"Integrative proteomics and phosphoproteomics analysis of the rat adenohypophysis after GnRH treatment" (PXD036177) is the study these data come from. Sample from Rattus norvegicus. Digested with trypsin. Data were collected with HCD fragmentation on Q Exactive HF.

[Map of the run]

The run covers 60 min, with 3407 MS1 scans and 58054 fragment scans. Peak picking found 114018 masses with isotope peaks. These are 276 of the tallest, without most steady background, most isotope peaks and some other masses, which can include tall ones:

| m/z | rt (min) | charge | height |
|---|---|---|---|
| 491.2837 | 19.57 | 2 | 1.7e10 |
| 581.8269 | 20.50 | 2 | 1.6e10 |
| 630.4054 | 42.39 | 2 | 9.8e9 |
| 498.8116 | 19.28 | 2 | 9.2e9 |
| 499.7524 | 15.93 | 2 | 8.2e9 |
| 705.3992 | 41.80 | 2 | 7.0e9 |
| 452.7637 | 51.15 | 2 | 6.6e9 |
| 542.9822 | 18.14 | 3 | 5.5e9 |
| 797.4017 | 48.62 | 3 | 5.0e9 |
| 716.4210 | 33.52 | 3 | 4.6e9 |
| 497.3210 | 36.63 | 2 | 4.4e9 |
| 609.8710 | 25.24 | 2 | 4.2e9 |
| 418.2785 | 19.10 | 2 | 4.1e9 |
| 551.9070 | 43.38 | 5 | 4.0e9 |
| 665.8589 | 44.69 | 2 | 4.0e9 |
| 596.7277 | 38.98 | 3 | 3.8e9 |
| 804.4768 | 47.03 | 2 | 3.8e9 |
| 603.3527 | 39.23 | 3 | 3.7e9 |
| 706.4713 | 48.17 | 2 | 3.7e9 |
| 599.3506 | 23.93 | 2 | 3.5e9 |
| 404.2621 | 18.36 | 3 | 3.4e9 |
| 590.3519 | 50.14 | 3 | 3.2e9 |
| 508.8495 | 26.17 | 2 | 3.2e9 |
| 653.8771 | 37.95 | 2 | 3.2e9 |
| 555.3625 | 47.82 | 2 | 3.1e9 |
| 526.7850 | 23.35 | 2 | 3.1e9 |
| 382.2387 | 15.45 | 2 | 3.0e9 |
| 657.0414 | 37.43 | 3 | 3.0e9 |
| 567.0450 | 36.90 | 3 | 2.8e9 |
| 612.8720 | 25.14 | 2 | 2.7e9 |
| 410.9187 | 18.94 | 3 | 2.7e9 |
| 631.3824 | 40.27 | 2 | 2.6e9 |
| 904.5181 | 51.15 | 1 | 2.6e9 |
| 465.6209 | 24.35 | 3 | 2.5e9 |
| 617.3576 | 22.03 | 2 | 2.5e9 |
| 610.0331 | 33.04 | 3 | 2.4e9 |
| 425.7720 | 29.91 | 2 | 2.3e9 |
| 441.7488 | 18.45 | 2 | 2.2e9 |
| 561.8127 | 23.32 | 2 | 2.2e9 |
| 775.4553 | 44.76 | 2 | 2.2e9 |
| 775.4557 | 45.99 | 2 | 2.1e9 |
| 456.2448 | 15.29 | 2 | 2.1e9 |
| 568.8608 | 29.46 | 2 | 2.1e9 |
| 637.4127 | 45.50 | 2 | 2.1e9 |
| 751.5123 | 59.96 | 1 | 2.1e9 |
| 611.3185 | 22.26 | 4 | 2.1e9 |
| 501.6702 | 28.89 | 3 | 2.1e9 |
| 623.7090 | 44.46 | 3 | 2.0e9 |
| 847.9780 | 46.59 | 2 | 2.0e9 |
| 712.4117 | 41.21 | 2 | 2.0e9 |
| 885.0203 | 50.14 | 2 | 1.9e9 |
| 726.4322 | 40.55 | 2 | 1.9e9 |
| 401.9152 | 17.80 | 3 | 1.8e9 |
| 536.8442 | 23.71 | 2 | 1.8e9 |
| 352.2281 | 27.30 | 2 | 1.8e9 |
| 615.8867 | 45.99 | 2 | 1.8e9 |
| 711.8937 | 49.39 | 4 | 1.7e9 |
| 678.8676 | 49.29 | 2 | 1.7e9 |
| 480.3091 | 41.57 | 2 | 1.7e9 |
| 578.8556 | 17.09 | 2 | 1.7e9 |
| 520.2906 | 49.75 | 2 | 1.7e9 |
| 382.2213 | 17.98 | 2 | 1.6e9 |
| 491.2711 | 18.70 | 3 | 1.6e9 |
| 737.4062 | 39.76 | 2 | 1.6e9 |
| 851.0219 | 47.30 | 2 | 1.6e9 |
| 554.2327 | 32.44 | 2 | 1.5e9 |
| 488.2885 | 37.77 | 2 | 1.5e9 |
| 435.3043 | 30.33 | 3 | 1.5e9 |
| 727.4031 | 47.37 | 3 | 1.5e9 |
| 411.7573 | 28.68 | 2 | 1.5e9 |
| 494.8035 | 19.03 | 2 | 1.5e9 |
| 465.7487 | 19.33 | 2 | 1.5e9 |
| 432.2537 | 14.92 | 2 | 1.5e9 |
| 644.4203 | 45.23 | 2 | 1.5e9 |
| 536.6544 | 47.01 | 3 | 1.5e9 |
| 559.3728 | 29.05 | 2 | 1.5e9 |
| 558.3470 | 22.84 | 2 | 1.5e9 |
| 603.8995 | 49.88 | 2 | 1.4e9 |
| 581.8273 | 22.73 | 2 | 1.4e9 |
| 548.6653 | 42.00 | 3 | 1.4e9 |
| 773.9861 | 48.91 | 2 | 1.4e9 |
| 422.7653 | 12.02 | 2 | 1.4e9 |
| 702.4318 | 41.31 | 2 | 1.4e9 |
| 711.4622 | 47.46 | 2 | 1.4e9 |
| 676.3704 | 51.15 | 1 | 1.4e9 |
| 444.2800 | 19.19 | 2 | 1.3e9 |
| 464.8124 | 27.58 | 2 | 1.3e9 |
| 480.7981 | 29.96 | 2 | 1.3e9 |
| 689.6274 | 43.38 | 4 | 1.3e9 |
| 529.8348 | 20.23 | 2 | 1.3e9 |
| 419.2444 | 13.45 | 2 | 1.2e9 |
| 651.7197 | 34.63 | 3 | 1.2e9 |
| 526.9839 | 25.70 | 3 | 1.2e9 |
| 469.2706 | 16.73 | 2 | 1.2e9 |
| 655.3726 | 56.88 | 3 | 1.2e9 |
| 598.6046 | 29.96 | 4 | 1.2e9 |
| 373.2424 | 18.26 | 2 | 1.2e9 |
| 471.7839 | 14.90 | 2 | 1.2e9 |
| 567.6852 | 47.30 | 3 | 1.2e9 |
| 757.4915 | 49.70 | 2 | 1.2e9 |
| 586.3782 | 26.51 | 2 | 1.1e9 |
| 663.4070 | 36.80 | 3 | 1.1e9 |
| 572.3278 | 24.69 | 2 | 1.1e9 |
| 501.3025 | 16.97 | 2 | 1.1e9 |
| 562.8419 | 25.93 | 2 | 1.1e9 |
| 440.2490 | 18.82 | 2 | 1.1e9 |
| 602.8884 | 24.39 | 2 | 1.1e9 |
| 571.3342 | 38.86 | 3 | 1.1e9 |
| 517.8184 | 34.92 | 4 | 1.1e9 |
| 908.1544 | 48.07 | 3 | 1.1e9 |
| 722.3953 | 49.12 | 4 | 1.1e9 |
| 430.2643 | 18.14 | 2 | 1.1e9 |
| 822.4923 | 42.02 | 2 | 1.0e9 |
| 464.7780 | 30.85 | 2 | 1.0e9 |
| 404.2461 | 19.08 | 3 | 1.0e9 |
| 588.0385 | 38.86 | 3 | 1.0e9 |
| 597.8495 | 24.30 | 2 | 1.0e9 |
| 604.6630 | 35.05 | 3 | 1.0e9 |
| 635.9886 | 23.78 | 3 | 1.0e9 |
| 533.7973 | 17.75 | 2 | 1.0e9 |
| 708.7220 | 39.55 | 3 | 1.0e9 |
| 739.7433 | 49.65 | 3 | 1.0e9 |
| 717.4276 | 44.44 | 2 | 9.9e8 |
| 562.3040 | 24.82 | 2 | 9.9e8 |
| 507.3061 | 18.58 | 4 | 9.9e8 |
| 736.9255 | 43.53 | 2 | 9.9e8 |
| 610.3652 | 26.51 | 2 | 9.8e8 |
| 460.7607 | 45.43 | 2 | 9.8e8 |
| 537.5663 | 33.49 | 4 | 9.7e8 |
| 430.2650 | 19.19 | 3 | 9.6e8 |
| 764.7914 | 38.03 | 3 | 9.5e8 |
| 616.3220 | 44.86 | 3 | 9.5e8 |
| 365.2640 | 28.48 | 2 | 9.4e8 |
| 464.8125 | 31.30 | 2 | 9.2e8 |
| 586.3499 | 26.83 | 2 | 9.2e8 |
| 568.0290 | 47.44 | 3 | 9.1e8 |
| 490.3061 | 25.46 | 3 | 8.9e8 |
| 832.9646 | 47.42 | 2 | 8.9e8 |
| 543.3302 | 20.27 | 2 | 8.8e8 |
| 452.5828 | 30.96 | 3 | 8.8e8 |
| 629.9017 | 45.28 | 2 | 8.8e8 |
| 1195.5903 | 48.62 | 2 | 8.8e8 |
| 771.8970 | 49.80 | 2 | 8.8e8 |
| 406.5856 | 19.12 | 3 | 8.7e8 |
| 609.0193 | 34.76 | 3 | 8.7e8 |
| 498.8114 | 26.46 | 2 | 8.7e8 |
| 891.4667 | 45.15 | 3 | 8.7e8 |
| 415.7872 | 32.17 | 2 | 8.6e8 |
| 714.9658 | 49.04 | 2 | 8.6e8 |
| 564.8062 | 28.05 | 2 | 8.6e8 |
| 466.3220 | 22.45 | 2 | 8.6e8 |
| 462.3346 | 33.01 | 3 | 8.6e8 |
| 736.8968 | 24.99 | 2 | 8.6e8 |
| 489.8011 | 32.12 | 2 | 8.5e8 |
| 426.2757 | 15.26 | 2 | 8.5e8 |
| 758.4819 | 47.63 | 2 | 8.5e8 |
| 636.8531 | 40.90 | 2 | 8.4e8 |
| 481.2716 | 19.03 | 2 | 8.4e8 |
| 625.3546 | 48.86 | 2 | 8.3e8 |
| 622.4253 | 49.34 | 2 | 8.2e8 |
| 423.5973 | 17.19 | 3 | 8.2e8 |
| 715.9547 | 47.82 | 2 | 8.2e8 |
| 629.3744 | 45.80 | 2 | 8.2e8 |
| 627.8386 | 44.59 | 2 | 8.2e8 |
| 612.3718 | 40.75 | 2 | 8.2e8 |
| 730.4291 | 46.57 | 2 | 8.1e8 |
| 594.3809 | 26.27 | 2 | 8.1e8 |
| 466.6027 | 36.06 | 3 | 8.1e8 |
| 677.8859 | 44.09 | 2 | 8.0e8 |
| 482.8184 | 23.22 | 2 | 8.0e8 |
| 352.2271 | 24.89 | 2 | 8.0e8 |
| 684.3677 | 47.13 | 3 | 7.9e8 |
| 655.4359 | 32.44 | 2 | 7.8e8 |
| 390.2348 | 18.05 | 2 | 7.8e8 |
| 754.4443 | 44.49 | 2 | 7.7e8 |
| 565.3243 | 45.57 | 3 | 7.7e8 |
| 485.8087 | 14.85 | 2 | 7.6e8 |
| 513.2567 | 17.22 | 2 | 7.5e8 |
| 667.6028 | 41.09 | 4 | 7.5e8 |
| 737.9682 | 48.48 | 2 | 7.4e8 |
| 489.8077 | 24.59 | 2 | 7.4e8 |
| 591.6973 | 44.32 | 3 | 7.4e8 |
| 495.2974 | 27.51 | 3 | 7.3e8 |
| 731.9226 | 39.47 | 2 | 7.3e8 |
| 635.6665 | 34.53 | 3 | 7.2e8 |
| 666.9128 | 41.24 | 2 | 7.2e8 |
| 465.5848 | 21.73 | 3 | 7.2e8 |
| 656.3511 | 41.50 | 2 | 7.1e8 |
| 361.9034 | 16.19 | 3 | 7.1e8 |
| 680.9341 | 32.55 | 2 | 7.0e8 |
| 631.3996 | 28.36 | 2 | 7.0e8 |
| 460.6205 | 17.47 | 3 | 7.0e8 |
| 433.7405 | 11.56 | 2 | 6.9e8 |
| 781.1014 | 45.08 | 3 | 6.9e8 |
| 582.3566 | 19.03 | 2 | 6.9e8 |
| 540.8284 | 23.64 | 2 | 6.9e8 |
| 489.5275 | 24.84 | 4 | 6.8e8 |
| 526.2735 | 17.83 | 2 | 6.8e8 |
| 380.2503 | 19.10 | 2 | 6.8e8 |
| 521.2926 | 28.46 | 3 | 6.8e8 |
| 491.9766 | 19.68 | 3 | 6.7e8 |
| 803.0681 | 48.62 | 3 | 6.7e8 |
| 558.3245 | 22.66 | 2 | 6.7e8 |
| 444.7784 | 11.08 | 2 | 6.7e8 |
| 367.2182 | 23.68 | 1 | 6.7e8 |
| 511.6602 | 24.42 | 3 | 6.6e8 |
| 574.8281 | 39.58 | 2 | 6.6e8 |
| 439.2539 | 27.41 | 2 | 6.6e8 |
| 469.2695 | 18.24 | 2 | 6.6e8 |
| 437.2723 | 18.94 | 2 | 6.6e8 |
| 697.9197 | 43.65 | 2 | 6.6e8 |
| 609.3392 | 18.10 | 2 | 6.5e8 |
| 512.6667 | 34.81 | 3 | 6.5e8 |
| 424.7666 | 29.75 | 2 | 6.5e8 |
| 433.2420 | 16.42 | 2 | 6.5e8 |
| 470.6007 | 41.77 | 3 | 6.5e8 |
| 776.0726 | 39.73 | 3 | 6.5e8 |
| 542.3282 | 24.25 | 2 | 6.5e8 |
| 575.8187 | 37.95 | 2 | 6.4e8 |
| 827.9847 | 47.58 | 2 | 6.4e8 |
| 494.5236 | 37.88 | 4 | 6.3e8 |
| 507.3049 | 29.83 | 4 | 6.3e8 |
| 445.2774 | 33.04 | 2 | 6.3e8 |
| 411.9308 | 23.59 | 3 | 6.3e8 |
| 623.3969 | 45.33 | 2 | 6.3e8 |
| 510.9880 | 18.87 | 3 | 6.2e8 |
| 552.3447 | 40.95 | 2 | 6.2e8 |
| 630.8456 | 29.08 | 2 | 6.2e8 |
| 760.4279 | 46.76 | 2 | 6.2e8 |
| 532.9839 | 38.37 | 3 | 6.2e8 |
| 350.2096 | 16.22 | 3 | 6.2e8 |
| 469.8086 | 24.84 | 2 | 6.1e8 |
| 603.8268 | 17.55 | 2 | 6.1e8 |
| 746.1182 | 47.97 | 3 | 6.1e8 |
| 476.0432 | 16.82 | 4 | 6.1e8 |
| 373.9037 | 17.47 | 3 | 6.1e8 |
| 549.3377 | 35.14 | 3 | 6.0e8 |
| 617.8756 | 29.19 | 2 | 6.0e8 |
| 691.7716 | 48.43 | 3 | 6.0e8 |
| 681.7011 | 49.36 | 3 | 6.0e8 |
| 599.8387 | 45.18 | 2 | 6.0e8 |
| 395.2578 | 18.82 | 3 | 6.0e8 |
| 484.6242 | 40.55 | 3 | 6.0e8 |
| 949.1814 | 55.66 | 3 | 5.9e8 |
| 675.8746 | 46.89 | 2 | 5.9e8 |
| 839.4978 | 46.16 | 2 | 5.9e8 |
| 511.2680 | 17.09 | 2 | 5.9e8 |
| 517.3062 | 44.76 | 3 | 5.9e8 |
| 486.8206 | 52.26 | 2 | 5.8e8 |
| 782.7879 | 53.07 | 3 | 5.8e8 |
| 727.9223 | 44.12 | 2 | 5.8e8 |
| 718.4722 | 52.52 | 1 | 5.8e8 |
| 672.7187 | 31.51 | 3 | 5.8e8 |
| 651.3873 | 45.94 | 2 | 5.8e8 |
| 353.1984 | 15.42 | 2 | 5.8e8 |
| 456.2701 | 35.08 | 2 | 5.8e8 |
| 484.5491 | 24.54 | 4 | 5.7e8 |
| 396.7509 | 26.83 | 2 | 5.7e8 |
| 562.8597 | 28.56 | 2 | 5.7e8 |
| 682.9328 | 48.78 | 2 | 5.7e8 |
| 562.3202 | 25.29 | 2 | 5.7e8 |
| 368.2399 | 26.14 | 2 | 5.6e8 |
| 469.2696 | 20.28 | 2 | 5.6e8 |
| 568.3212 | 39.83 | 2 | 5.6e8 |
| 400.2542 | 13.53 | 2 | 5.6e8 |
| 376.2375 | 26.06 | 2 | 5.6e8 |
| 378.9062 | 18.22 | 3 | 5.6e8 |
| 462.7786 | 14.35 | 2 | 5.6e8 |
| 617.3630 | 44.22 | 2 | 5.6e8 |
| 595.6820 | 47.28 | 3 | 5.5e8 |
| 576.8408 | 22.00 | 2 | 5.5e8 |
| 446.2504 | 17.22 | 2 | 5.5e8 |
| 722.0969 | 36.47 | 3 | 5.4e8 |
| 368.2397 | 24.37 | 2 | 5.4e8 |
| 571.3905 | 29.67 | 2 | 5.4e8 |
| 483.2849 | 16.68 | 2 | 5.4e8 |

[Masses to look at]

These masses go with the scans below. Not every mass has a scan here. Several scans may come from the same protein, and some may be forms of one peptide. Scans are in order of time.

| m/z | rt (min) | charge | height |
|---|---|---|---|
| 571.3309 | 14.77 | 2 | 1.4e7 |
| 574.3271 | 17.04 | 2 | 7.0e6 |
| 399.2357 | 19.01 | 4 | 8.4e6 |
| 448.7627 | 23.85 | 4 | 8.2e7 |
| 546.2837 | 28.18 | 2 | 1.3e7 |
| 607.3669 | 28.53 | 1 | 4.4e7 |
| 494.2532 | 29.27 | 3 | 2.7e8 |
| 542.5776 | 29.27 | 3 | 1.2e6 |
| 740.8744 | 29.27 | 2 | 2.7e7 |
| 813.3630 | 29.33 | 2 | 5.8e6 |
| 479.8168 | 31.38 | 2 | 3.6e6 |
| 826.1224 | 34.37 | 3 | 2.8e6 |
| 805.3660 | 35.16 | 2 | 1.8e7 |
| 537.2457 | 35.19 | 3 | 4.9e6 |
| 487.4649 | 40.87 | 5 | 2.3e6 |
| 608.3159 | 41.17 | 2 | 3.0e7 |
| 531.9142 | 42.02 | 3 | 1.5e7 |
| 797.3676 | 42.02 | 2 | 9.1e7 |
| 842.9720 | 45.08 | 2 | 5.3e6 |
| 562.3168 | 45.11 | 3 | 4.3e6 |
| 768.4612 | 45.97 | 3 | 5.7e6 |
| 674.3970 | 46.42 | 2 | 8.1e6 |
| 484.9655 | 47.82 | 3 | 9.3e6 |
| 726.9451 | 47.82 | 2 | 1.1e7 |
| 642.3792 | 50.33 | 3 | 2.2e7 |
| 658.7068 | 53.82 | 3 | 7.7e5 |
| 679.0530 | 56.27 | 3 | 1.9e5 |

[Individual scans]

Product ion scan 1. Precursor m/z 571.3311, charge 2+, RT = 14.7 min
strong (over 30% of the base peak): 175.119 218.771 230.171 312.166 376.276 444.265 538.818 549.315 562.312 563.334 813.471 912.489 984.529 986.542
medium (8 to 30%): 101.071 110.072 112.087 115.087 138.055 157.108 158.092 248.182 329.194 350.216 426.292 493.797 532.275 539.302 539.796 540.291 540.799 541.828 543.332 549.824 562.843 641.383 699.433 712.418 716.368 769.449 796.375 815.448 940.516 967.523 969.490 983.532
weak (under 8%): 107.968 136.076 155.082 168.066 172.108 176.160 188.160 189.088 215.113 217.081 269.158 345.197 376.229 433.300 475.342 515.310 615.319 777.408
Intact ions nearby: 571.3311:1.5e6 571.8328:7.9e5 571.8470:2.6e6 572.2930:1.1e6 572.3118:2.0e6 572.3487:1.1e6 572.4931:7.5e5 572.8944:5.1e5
Best candidate: (+229.16)-PVTNATPGR
Conf.: secure
Also possible: none
Assignments: R-NH3 immonium = 112.09, y1-H2O = 157.11, y1-NH3 = 158.09, y1 = 175.12, y2-NH3 = 215.11, intact tag = 230.17, y3-NH3 = 312.17, y3 = 329.19, b2 = 426.29, y6 = 615.32, b4 = 641.38, b5 = 712.42, y7 = 716.37, b6 = 813.47, y8 = 815.45

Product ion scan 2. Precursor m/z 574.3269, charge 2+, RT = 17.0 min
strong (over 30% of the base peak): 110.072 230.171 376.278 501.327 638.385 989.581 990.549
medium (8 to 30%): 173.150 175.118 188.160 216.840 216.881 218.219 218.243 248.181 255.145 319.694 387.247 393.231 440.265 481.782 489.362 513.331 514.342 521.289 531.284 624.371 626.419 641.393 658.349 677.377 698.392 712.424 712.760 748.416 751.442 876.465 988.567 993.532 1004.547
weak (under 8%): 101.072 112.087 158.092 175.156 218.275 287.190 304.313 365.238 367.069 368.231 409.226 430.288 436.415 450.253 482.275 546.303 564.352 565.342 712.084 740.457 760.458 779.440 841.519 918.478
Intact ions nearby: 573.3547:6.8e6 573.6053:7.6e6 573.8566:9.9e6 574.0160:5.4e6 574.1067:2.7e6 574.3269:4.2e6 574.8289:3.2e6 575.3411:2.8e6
Best candidate: (+229.16)-GYAVGAQPR
Conf.: probable
Also possible: none
Assignments: Q immonium = 101.07, R-NH3 immonium = 112.09, y1-NH3 = 158.09, y1 = 175.12, intact tag = 230.17, y2-NH3 = 255.15, b1 = 287.19, b2 = 450.25, b3 = 521.29, b5 = 677.38, y7 = 698.39, b6 = 748.42

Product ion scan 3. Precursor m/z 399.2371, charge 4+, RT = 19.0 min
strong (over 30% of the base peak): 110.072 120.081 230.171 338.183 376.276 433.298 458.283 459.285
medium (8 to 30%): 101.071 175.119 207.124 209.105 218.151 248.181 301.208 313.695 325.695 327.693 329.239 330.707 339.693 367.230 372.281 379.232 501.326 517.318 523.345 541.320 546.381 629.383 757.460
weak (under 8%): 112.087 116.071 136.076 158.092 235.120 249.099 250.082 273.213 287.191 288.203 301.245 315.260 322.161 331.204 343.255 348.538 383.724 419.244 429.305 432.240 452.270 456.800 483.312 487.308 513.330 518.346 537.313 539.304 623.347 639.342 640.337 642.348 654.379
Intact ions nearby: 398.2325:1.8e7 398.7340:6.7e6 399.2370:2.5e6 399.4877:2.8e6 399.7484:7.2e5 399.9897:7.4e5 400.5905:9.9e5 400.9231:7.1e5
Best candidate: (+229.16)-AVTQHAPHFK(+229.16)
Conf.: secure
Also possible: none
Assignments: Q immonium = 101.07, H immonium = 110.07, F immonium = 120.08, intact tag = 230.17, a1 = 273.21, b1 = 301.21, y3^2 = 330.71, a2 = 372.28, y1 = 376.28, y4^2 = 379.23, b5^2 = 383.72, b6^2 = 419.24, b3-H2O = 483.31, b3 = 501.33, y2 = 523.35, b4 = 629.38, y4 = 757.46

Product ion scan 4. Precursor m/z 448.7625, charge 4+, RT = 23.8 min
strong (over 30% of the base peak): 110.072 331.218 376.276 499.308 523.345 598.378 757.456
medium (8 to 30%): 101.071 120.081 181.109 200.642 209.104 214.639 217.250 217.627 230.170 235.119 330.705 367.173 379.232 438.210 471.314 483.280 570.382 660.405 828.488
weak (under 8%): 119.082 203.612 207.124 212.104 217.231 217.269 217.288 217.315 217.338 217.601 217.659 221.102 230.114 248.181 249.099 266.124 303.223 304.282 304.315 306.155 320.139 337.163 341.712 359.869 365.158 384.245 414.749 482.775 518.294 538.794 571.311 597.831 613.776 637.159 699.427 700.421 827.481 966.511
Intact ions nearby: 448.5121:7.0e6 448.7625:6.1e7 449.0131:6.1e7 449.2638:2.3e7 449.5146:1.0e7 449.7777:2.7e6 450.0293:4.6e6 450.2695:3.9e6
Against scan 3, this peptide measures about 198.10 Da heavier. Shared peaks include that scan's y1, y2, y3^2, y4 and y4^2. Moved by the same mass, divided by the ion's charge: scan 3's b1 to 499.31 (b3 here), b3 to 699.43 (b5 here), b4 to 827.48 (b6 here), b5^2 to 482.78 (b7^2 here), b6^2 to 518.29 (b8^2 here).
Best candidate: (+229.16)-TPAVTQHAPHFK(+229.16)
Conf.: secure
Also possible: none
Assignments: Q immonium = 101.07, H immonium = 110.07, F immonium = 120.08, int(HA-CO) = 181.11, int(PH-CO) = 207.12, int(HA) = 209.10, int(TQ-H2O) = 212.10, int(TQ) = 230.11, intact tag = 230.17, int(PH) = 235.12, int(QH) = 266.12, a1 = 303.22, int(HAP) = 306.16, y3^2 = 330.71, b1 = 331.22, int(QHA) = 337.16, int(TQH) = 367.17, y1 = 376.28, y4^2 = 379.23, y5^2 = 414.75, int(TQHA) = 438.21, a3 = 471.31, b7^2 = 482.78, y6^2 = 483.28, b3 = 499.31, b8^2 = 518.29, y2 = 523.35, y7-NH3^2 = 538.79, a4 = 570.38, y8^2 = 597.83, b4 = 598.38, y3 = 660.41, b5 = 699.43, y4 = 757.46, b6 = 827.48, y5 = 828.49

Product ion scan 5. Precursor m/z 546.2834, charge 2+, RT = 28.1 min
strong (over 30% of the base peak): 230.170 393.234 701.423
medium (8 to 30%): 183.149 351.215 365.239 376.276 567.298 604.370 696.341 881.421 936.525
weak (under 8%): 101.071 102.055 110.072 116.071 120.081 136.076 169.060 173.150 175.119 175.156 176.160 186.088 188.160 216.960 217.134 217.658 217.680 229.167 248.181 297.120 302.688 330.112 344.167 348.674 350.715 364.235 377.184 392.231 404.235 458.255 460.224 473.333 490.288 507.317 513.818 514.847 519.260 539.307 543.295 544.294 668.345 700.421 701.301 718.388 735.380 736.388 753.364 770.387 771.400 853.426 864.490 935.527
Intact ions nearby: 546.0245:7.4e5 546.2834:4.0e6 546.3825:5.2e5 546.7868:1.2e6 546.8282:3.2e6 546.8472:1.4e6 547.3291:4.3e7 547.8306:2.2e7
Best candidate: none found

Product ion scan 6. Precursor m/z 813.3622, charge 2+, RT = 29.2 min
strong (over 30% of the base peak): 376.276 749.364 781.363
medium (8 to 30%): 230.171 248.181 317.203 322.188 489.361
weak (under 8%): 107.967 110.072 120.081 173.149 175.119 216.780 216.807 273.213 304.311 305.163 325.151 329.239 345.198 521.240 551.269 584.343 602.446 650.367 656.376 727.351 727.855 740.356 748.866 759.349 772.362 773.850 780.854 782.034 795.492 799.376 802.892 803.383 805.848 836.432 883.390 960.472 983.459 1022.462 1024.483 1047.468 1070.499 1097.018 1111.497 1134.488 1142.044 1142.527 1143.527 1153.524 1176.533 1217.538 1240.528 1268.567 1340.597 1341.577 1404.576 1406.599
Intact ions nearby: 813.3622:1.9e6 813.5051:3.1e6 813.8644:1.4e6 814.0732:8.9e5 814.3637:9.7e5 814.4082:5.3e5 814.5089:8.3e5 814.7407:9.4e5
Best candidate: (+229.16)-DM(+15.99)SGTM(+15.99)GFSEFR
Conf.: probable
Also possible: none
Assignments: F immonium = 120.08, y1 = 175.12, intact tag = 230.17, y2-NH3 = 305.16, a1 = 317.20, y2 = 322.19, b1 = 345.20, y4-NH3 = 521.24, a3 = 551.27, precursor-CH4SO^2 = 781.36, y9-CH4SO = 983.46, y9 = 1047.47, y10-CH4SO = 1070.50, b9-CH4SO = 1111.50, y10 = 1134.49

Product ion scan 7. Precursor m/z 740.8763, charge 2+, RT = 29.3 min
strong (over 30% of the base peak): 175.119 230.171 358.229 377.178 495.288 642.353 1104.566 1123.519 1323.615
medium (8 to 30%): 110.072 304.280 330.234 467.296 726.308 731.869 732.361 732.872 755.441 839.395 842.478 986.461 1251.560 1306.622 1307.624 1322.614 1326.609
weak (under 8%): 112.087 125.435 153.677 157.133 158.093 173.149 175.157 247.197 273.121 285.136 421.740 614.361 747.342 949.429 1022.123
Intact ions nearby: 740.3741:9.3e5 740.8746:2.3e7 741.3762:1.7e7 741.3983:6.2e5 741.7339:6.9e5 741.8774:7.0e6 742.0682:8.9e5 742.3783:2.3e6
Best candidate: (+229.16)-QHFISFDSDR
Conf.: secure
Also possible: none
Assignments: H immonium = 110.07, R-NH3 immonium = 112.09, y1-NH3 = 158.09, y1 = 175.12, intact tag = 230.17, y2-NH3 = 273.12, int(HF) = 285.14, a1 = 330.23, b1 = 358.23, y3 = 377.18, b5^2 = 421.74, a2 = 467.30, b2 = 495.29, a3 = 614.36, b3 = 642.35, y6 = 726.31, precursor-H2O^2 = 731.87, precursor-NH3^2 = 732.36, b4 = 755.44, y7 = 839.40, b5 = 842.48, y8 = 986.46, b7 = 1104.57, y9 = 1123.52, b9 = 1306.62, b9 M+1 = 1307.62

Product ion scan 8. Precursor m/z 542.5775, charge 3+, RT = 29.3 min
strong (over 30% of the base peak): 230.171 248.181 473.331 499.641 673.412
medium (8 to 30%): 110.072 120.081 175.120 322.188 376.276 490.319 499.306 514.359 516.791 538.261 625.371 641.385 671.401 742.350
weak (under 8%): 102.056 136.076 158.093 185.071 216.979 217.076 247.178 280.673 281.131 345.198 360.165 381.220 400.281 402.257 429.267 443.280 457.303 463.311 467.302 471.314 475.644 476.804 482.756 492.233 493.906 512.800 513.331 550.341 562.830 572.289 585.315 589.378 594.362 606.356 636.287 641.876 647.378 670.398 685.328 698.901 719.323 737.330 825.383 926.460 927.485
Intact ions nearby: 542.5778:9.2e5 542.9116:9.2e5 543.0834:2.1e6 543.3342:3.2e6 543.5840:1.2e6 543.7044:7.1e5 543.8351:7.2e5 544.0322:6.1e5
Same neutral mass as scan 6, in a different charge state and at about the same time. The peaks in common include that scan's b1, y1 and y2.
Best candidate: (+229.16)-DM(+15.99)SGTM(+15.99)GFSEFR
Conf.: secure
Also possible: none
Assignments: E immonium = 102.06, F immonium = 120.08, y1-NH3 = 158.09, y1 = 175.12, intact tag = 230.17, y2 = 322.19, b1 = 345.20, b2 = 492.23, y4 = 538.26, b4-CH4SO = 572.29, b4 = 636.29, y5 = 685.33, b5-H2O = 719.32, b5 = 737.33, y6 = 742.35

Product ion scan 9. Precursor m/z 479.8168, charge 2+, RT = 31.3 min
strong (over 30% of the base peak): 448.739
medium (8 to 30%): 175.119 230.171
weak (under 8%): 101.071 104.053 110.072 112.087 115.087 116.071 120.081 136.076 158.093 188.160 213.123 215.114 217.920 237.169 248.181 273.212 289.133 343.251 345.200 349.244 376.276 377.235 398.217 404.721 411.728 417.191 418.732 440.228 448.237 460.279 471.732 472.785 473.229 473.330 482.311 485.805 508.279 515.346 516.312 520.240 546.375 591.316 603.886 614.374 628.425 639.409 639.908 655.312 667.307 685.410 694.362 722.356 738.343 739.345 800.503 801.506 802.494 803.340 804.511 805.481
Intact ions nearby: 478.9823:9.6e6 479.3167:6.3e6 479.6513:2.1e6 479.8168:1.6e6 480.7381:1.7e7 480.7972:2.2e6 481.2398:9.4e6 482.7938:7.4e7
Best candidate: (+229.16)-ATLLVGR
Conf.: uncertain
Also possible: none
Assignments: R-NH3 immonium = 112.09, y1-NH3 = 158.09, y1 = 175.12, y2-NH3 = 215.11, intact tag = 230.17, a1 = 273.21, b3 = 515.35, b4 = 628.43

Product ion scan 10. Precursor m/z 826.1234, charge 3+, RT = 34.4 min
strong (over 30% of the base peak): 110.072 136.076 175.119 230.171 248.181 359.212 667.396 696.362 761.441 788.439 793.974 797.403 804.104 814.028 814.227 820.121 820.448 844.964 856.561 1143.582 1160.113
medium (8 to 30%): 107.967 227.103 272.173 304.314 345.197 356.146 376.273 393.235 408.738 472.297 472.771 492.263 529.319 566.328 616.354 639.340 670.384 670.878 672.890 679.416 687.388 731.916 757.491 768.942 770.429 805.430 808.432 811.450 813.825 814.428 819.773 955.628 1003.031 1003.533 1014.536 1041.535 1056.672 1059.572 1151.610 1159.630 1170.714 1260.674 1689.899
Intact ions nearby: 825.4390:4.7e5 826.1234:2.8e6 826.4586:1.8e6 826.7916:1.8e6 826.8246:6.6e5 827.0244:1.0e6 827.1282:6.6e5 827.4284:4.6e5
Best candidate: (+229.16)-ELGSATPEEYNTVVQK(+229.16)PR
Conf.: secure
Also possible: none
Assignments: Y immonium = 136.08, y1 = 175.12, intact tag = 230.17, y2 = 272.17, int(PEE) = 356.15, b1 = 359.21, b2 = 472.30, b3 = 529.32, b4 = 616.35, y9^2 = 667.40, b5 = 687.39, y10^2 = 731.92, y4 = 757.49, b6-H2O = 770.43, b6 = 788.44, precursor-H2O^3 = 820.12, precursor-NH3^3 = 820.45, y12^2 = 844.96, y5 = 856.56, y6 = 955.63, y16^2 = 1003.03, y16^2 M+1 = 1003.53, b8 = 1014.54, y7 = 1056.67, y17^2 = 1059.57, b9 = 1143.58, b17^2 = 1151.61, y8 = 1170.71

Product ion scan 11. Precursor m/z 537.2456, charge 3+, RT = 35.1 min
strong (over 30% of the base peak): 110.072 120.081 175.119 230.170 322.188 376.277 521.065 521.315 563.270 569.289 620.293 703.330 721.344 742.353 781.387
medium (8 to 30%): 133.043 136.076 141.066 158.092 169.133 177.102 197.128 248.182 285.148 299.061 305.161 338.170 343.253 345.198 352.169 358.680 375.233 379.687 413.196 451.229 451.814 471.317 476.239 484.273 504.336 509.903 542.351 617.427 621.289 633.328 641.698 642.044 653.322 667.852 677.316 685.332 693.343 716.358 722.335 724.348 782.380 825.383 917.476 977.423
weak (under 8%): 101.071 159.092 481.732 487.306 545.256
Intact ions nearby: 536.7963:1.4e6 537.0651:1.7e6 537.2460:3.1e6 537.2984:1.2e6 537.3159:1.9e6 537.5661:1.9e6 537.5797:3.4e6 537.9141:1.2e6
Against scan 6, the neutral mass is about 15.99 Da lighter. Recurring here: scan 6's b1, y1 and y2.
Best candidate: (+229.16)-DMSGTM(+15.99)GFSEFR
Conf.: secure
Also possible: none
Assignments: F immonium = 120.08, y1-NH3 = 158.09, y1 = 175.12, intact tag = 230.17, y2-NH3 = 305.16, y2 = 322.19, b1 = 345.20, y3 = 451.23, b2 = 476.24, b3-H2O = 545.26, b3 = 563.27, b4 = 620.29, y5 = 685.33, a5 = 693.34, b5-H2O = 703.33, b5 = 721.34, y6-H2O = 724.35, y6 = 742.35

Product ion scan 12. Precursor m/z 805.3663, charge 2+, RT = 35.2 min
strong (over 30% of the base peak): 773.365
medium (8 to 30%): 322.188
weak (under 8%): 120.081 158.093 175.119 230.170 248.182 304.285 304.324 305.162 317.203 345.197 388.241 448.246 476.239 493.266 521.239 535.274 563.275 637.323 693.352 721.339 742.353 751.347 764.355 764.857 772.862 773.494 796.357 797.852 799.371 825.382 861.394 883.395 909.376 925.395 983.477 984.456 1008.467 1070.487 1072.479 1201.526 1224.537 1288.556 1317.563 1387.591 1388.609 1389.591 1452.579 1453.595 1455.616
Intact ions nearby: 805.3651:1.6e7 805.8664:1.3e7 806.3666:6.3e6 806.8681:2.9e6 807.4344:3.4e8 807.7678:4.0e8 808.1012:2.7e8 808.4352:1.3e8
Same neutral mass as scan 11, at another charge and at about the same time. Recurring here: scan 11's b1, b2, b3, b5, y1, y2 and y6.
Best candidate: (+229.16)-DMSGTM(+15.99)GFSEFR
Conf.: secure
Also possible: none
Assignments: F immonium = 120.08, y1-NH3 = 158.09, y1 = 175.12, intact tag = 230.17, y2-NH3 = 305.16, a1 = 317.20, y2 = 322.19, b1 = 345.20, a2 = 448.25, b2 = 476.24, y4-NH3 = 521.24, a3 = 535.27, b3 = 563.28, b5 = 721.34, y6 = 742.35, precursor-CH4SO^2 = 773.37, precursor-H2O^2 = 796.36, b7-CH4SO = 861.39, b7 = 925.40, b8-CH4SO = 1008.47, y10-CH4SO = 1070.49, b8 = 1072.48, y11-CH4SO = 1201.53, b10-CH4SO = 1224.54, b10 = 1288.56

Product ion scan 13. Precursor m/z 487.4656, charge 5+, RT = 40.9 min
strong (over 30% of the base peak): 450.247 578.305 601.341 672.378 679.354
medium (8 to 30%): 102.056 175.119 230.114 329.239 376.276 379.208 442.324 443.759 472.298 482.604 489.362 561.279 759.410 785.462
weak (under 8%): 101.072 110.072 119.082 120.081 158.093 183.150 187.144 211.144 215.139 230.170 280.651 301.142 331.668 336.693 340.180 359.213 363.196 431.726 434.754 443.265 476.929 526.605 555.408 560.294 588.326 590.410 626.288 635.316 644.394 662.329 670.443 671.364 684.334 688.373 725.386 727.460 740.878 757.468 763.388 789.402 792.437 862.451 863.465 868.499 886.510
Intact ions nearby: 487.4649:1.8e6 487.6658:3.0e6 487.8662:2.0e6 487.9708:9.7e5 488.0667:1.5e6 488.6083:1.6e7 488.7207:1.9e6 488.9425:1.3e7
Best candidate: (+229.16)-VLLDGEPLVQYDHHYLHR
Conf.: secure
Also possible: none
Assignments: Q immonium = 101.07, E immonium = 102.06, H immonium = 110.07, y1-NH3 = 158.09, y1 = 175.12, intact tag = 230.17, b1 = 329.24, y5^2 = 363.20, y6^2 = 431.73, b2 = 442.32, y12^3 = 526.61, b3 = 555.41, y4 = 588.33, y9-NH3^2 = 626.29, y10^2 = 684.33, y5 = 725.39, b5 = 727.46, y11^2 = 740.88, y12^2 = 789.40, y6 = 862.45

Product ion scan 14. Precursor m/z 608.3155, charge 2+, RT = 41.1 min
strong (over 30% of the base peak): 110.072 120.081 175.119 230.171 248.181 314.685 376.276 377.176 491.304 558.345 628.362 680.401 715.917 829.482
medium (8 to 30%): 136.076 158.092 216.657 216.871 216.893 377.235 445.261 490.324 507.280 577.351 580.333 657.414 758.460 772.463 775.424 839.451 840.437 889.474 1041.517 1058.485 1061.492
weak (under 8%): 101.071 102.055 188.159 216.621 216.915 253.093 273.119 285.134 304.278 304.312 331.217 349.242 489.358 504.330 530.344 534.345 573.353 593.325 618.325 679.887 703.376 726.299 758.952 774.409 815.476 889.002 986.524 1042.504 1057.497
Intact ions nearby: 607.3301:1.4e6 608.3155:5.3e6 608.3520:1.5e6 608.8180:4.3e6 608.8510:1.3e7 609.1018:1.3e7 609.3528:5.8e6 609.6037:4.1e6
Against scan 7, the neutral mass is about 265.12 Da lighter. Recurring here: scan 7's y1, y3 and y6. Shifted by that mass: scan 7's b3 to 377.24 (b1 here), b4 to 490.32 (b2 here), b5 to 577.35 (b3 here), b7 to 839.45 (b5 here), b9 to 1041.52 (b7 here).
Best candidate: (+229.16)-FISFDSDR
Conf.: probable
Also possible: none
Assignments: F immonium = 120.08, y1-NH3 = 158.09, y1 = 175.12, intact tag = 230.17, y2-NH3 = 273.12, a1 = 349.24, y3 = 377.18, b1 = 377.24, b2 = 490.32, b3 = 577.35, y6 = 726.30, b5 = 839.45, b7 = 1041.52

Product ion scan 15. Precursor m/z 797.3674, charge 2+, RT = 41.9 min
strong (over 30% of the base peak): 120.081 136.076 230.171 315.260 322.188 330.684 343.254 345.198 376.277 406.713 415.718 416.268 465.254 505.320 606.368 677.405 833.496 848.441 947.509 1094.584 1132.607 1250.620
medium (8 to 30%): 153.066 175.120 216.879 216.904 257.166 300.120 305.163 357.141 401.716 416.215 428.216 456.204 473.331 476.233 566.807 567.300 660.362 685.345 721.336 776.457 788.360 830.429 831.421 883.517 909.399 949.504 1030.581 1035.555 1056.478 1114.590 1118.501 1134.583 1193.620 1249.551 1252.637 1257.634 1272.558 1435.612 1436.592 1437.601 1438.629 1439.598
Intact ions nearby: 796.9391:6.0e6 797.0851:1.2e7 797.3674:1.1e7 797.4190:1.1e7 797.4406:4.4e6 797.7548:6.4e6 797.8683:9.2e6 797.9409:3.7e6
Compared with scan 11, this peptide measures about 15.99 Da lighter. The peaks in common include scan 11's b1, b2, b5, y1 and y2.
Best candidate: (+229.16)-DMSGTMGFSEFR
Conf.: secure
Also possible: none
Assignments: F immonium = 120.08, y1 = 175.12, intact tag = 230.17, y2-NH3 = 305.16, y2 = 322.19, b1 = 345.20, b2 = 476.23, b5 = 721.34, precursor-H2O^2 = 788.36, b7 = 909.40, b8 = 1056.48, y10 = 1118.50, y11 = 1249.55, b10 = 1272.56

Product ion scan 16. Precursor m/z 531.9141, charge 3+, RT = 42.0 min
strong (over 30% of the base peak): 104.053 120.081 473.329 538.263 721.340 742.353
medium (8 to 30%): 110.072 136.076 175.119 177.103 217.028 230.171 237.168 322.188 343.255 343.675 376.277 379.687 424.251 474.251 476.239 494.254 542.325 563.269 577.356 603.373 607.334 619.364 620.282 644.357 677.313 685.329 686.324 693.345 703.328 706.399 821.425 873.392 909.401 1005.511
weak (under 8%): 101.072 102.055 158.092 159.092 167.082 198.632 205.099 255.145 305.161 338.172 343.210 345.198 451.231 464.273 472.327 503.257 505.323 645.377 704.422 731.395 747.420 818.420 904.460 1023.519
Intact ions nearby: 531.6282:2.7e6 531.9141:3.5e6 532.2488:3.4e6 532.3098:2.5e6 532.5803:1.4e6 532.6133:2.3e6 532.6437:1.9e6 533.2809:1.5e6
The same neutral mass as scan 15, in a different charge state and at about the same time. Shared peaks include scan 15's b1, b2, b5, b7, y1 and y2.
Best candidate: (+229.16)-DMSGTMGFSEFR
Conf.: secure
Also possible: none
Assignments: E immonium = 102.06, M immonium = 104.05, F immonium = 120.08, y1-NH3 = 158.09, y1 = 175.12, int(GF-CO) = 177.10, int(GF) = 205.10, intact tag = 230.17, y2-NH3 = 305.16, y2 = 322.19, b1 = 345.20, y3 = 451.23, b2 = 476.24, y4 = 538.26, b3 = 563.27, y5 = 685.33, a5 = 693.35, b5-H2O = 703.33, b5 = 721.34, y6 = 742.35, y7 = 873.39, b7 = 909.40
Another precursor seems to contribute: (+229.16)-SFLEDTTVPK(+229.16)/3 at m/z 532.31, with y1 = 376.28, b2 = 464.27, y2 = 473.33, b3 = 577.36, b4 = 706.40, b5 = 821.43, b7 = 1023.52

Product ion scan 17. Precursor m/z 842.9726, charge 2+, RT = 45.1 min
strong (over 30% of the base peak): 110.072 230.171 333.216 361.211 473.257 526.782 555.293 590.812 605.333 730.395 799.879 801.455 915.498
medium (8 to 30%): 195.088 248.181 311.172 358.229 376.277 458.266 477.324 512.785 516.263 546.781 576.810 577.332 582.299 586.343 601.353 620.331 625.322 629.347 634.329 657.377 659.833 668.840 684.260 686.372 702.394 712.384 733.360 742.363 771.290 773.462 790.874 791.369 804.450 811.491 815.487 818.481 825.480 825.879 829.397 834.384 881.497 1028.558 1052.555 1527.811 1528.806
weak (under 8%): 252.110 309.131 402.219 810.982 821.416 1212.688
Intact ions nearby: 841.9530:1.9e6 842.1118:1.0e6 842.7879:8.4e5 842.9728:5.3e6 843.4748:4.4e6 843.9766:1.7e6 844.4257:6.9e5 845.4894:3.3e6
Best candidate: (+229.16)-QDLAFFQETK(+229.16)
Conf.: probable
Also possible: none
Assignments: intact tag = 230.17, b1 = 358.23, y1 = 376.28, b2 = 473.26, y2 = 477.32, b3 = 586.34, b4 = 657.38, b5 = 804.45, y5 = 881.50, y6 = 1028.56, y8 = 1212.69

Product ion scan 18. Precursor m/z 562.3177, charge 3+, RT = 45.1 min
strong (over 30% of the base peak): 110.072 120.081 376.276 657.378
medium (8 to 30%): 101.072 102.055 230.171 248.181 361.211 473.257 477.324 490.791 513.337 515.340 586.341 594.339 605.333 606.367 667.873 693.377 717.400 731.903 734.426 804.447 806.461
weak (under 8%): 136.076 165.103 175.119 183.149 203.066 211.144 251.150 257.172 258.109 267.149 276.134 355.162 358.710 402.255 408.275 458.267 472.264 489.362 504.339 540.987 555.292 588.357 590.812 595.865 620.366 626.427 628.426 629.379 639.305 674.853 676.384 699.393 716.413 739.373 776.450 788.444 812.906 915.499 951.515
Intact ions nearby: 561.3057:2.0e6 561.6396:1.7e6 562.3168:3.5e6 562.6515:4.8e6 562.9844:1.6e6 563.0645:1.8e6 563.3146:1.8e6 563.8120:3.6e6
The same neutral mass as scan 17, in a different charge state and at about the same time. Recurring here: that scan's b2, b3, b4, b5, y1 and y2.
Best candidate: (+229.16)-QDLAFFQETK(+229.16)
Conf.: secure
Also possible: none
Assignments: Q immonium = 101.07, E immonium = 102.06, F immonium = 120.08, intact tag = 230.17, int(QE) = 258.11, int(FQ) = 276.13, y4-H2O^2 = 358.71, y1 = 376.28, b2 = 473.26, y2 = 477.32, b3 = 586.34, y3-H2O = 588.36, y3 = 606.37, a4 = 629.38, b4 = 657.38, y4-H2O = 716.41, y4-NH3 = 717.40, y4 = 734.43, a5 = 776.45, b5 = 804.45, b6 = 951.52

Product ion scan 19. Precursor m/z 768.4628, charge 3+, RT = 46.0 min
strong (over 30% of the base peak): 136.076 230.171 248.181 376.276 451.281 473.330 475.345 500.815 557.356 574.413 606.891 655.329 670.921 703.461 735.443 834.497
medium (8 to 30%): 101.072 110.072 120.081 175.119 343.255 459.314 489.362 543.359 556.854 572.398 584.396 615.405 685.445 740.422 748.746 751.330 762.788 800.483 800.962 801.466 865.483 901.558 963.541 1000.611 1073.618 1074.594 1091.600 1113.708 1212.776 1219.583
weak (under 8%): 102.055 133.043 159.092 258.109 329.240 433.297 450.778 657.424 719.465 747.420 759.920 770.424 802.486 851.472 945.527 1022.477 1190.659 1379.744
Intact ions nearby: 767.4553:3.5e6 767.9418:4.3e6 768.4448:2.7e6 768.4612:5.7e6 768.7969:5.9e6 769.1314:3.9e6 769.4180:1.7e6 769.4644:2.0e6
Best candidate: (+229.16)-K(+229.16)AQDVLVQEMEVVK(+229.16)
Conf.: secure
Also possible: none
Assignments: Q immonium = 101.07, E immonium = 102.06, intact tag = 230.17, int(QE) = 258.11, y1 = 376.28, b4^2 = 451.28, y2 = 475.35, b5^2 = 500.82, b6^2 = 557.36, y3 = 574.41, b7^2 = 606.89, b8^2 = 670.92, y4-H2O = 685.45, y4 = 703.46, b9^2 = 735.44, precursor-NH3^3 = 762.79, b10^2 = 800.96, b10^2 M+1 = 801.47, y5 = 834.50, b11^2 = 865.48, b4 = 901.56, y6-H2O = 945.53, y6 = 963.54, y7 = 1091.60, b6 = 1113.71, y8 = 1190.66, b7 = 1212.78

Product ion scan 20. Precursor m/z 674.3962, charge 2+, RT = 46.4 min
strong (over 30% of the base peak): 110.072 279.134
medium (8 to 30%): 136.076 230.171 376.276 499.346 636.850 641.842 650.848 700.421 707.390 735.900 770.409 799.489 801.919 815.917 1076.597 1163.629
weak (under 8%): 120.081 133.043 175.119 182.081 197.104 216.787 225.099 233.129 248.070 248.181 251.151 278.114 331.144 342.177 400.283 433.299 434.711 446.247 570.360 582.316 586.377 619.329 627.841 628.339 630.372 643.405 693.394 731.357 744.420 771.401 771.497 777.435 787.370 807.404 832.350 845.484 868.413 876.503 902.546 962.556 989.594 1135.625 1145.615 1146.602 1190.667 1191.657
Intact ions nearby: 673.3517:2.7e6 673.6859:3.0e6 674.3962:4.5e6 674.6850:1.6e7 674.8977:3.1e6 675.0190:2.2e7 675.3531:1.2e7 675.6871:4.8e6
Best candidate: (+229.16)-TDALFVLPSR
Conf.: probable
Also possible: none
Assignments: F immonium = 120.08, y1 = 175.12, intact tag = 230.17, y3-NH3 = 342.18, b2 = 446.25, b4 = 630.37, y6-H2O = 700.42, b5 = 777.44, b6 = 876.50, y8 = 902.55, b7 = 989.59

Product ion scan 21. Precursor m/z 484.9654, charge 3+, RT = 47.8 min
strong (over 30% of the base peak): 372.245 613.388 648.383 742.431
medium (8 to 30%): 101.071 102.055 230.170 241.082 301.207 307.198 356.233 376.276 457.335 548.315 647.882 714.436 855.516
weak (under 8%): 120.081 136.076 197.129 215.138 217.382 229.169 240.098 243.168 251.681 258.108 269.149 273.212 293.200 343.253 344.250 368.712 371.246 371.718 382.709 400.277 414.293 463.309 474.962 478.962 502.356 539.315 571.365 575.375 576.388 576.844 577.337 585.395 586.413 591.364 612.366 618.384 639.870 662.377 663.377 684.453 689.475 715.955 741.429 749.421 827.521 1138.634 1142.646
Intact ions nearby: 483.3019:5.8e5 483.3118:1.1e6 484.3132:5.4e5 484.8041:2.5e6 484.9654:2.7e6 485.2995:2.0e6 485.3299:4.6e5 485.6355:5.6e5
Best candidate: (+229.16)-AALQELLSK(+229.16) plus a sodium ion in place of a proton (+21.982 Da), site not determined
Conf.: probable
Also possible: none
Assignments: Q immonium = 101.07, intact tag = 230.17, a1 = 273.21, b1 = 301.21, a2 = 344.25, b2 = 372.25, y1 = 376.28, a3 = 457.34, y2 = 463.31, precursor-H2O^3 = 478.96, y3 = 576.39, y8^2 = 576.84, a4 = 585.40, b4 = 613.39, y4 = 689.48

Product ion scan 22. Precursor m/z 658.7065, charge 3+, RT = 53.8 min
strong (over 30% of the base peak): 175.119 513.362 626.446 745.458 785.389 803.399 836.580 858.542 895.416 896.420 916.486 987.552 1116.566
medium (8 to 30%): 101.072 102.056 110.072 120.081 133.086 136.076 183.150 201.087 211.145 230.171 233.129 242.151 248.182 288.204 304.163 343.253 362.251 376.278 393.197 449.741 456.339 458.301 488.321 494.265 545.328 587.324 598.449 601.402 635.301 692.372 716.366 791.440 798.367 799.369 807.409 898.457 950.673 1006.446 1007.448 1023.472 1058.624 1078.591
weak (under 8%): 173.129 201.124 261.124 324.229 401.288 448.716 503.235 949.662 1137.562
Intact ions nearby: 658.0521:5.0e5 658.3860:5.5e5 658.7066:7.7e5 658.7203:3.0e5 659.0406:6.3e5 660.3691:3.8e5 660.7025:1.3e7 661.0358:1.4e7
Best candidate: (+229.16)-LDEESLAELSGLSILR
Conf.: secure
Also possible: none
Assignments: E immonium = 102.06, y1 = 175.12, intact tag = 230.17, y2 = 288.20, b1 = 343.25, y3 = 401.29, y4 = 488.32, b3 = 587.32, y5 = 601.40, b4 = 716.37, y7 = 745.46, b5-H2O = 785.39, b5 = 803.40, y8 = 858.54, b6 = 916.49, precursor^2 = 987.55, y10 = 1058.62, b8 = 1116.57

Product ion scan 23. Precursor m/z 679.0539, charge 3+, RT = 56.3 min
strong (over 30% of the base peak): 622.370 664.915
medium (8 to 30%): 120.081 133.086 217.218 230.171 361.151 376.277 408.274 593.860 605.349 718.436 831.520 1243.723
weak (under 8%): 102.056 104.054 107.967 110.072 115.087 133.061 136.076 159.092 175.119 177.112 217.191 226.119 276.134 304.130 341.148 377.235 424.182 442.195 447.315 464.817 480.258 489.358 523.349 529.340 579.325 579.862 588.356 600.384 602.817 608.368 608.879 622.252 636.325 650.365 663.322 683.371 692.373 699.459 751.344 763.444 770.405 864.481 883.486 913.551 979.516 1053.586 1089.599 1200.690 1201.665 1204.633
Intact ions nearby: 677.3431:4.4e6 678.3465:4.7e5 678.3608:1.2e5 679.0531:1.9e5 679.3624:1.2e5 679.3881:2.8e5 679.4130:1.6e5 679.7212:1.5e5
Best candidate: (+229.16)-FLDLIPQDTLAVASFR
Conf.: secure
Also possible: none
Assignments: F immonium = 120.08, y1 = 175.12, intact tag = 230.17, b1 = 377.24, y4 = 480.26, y5 = 579.33, y11^2 = 602.82, b3 = 605.35, y6 = 650.37, b4 = 718.44, y7 = 763.44, b5 = 831.52, y8 = 864.48, y9 = 979.52, y11 = 1204.63

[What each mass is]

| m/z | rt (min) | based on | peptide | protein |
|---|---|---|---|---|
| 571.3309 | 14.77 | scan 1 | (+229.16)-PVTNATPGR | Cdc5l |
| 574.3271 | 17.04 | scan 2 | (+229.16)-GYAVGAQPR | Rbbp6 |
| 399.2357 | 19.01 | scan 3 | (+229.16)-AVTQHAPHFK(+229.16) | Prdx3 |
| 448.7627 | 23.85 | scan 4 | (+229.16)-TPAVTQHAPHFK(+229.16) | Prdx3 |
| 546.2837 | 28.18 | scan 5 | no label | - |
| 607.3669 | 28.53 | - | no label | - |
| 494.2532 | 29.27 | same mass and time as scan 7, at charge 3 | (+229.16)-QHFISFDSDR | Sri |
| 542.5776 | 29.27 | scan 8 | (+229.16)-DM(+15.99)SGTM(+15.99)GFSEFR | Sri |
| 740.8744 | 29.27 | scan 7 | (+229.16)-QHFISFDSDR | Sri |
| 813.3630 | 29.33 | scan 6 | (+229.16)-DM(+15.99)SGTM(+15.99)GFSEFR | Sri |
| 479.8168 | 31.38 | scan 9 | (+229.16)-ATLLVGR (only a guess) | Atr, if the peptide is right |
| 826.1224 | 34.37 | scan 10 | (+229.16)-ELGSATPEEYNTVVQK(+229.16)PR | Atr |
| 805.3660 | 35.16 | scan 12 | (+229.16)-DMSGTM(+15.99)GFSEFR | Sri |
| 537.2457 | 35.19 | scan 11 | (+229.16)-DMSGTM(+15.99)GFSEFR | Sri |
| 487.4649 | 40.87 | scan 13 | (+229.16)-VLLDGEPLVQYDHHYLHR | TAP2C |
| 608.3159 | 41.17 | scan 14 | (+229.16)-FISFDSDR | Sri |
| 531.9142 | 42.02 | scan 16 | (+229.16)-DMSGTMGFSEFR | Sri |
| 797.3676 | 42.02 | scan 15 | (+229.16)-DMSGTMGFSEFR | Sri |
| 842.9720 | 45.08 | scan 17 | (+229.16)-QDLAFFQETK(+229.16) | TAP2C |
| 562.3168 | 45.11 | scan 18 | (+229.16)-QDLAFFQETK(+229.16) | TAP2C |
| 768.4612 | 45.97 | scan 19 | (+229.16)-K(+229.16)AQDVLVQEMEVVK(+229.16) | Cdc5l |
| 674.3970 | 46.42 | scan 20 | (+229.16)-TDALFVLPSR | Rbbp6 |
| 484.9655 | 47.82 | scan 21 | (+229.16)-AALQELLSK(+229.16) with a sodium ion in place of a proton (+21.982 Da); the site is not settled | Rps25 |
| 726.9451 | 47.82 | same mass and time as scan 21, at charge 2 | (+229.16)-AALQELLSK(+229.16) and a sodium ion in place of a proton (+21.982 Da), position not fixed by the fragments | Rps25 |
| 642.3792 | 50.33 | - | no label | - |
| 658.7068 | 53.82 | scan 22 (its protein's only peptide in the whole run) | (+229.16)-LDEESLAELSGLSILR | Lrig1 (rests on one peptide) |
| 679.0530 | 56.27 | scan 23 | (+229.16)-FLDLIPQDTLAVASFR | Atr |

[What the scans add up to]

- Scans 1 and 19: 2 peptides of Cell division cycle 5-like protein (Cdc5l, O08837). These scans cover residues 433-441 and 631-644 of its 802 residues.
- Scans 2 and 20: 2 peptides of RB binding protein 6, ubiquitin ligase (Rbbp6, A0ABK0LEQ4). These scans cover residues 883-891 and 1010-1019 of its 1827 residues.
- Scans 3 and 4: 2 peptides of Thioredoxin-dependent peroxide reductase, mitochondrial (Prdx3, Q9Z0V6). These scans cover residues 63-74 of its 257 residues.
- Scans 6, 7, 8, 11, 12, 14, 15 and 16: 3 peptides of Sorcin (Sri, A0ABK0LNI2). These scans cover residues 125-136 and 147-156 of its 235 residues.
- Scans 10 and 23: 2 peptides of Serine/threonine-protein kinase ATR (Atr, D3Z822). These scans cover residues 17-34 and 1627-1642 of its 2636 residues. Scan 9 may belong here too.
- Scans 13, 17 and 18: 2 peptides of Antigen peptide transporter 2 (TAP2C, Q63521). These scans cover residues 236-245 and 527-544 of its 703 residues.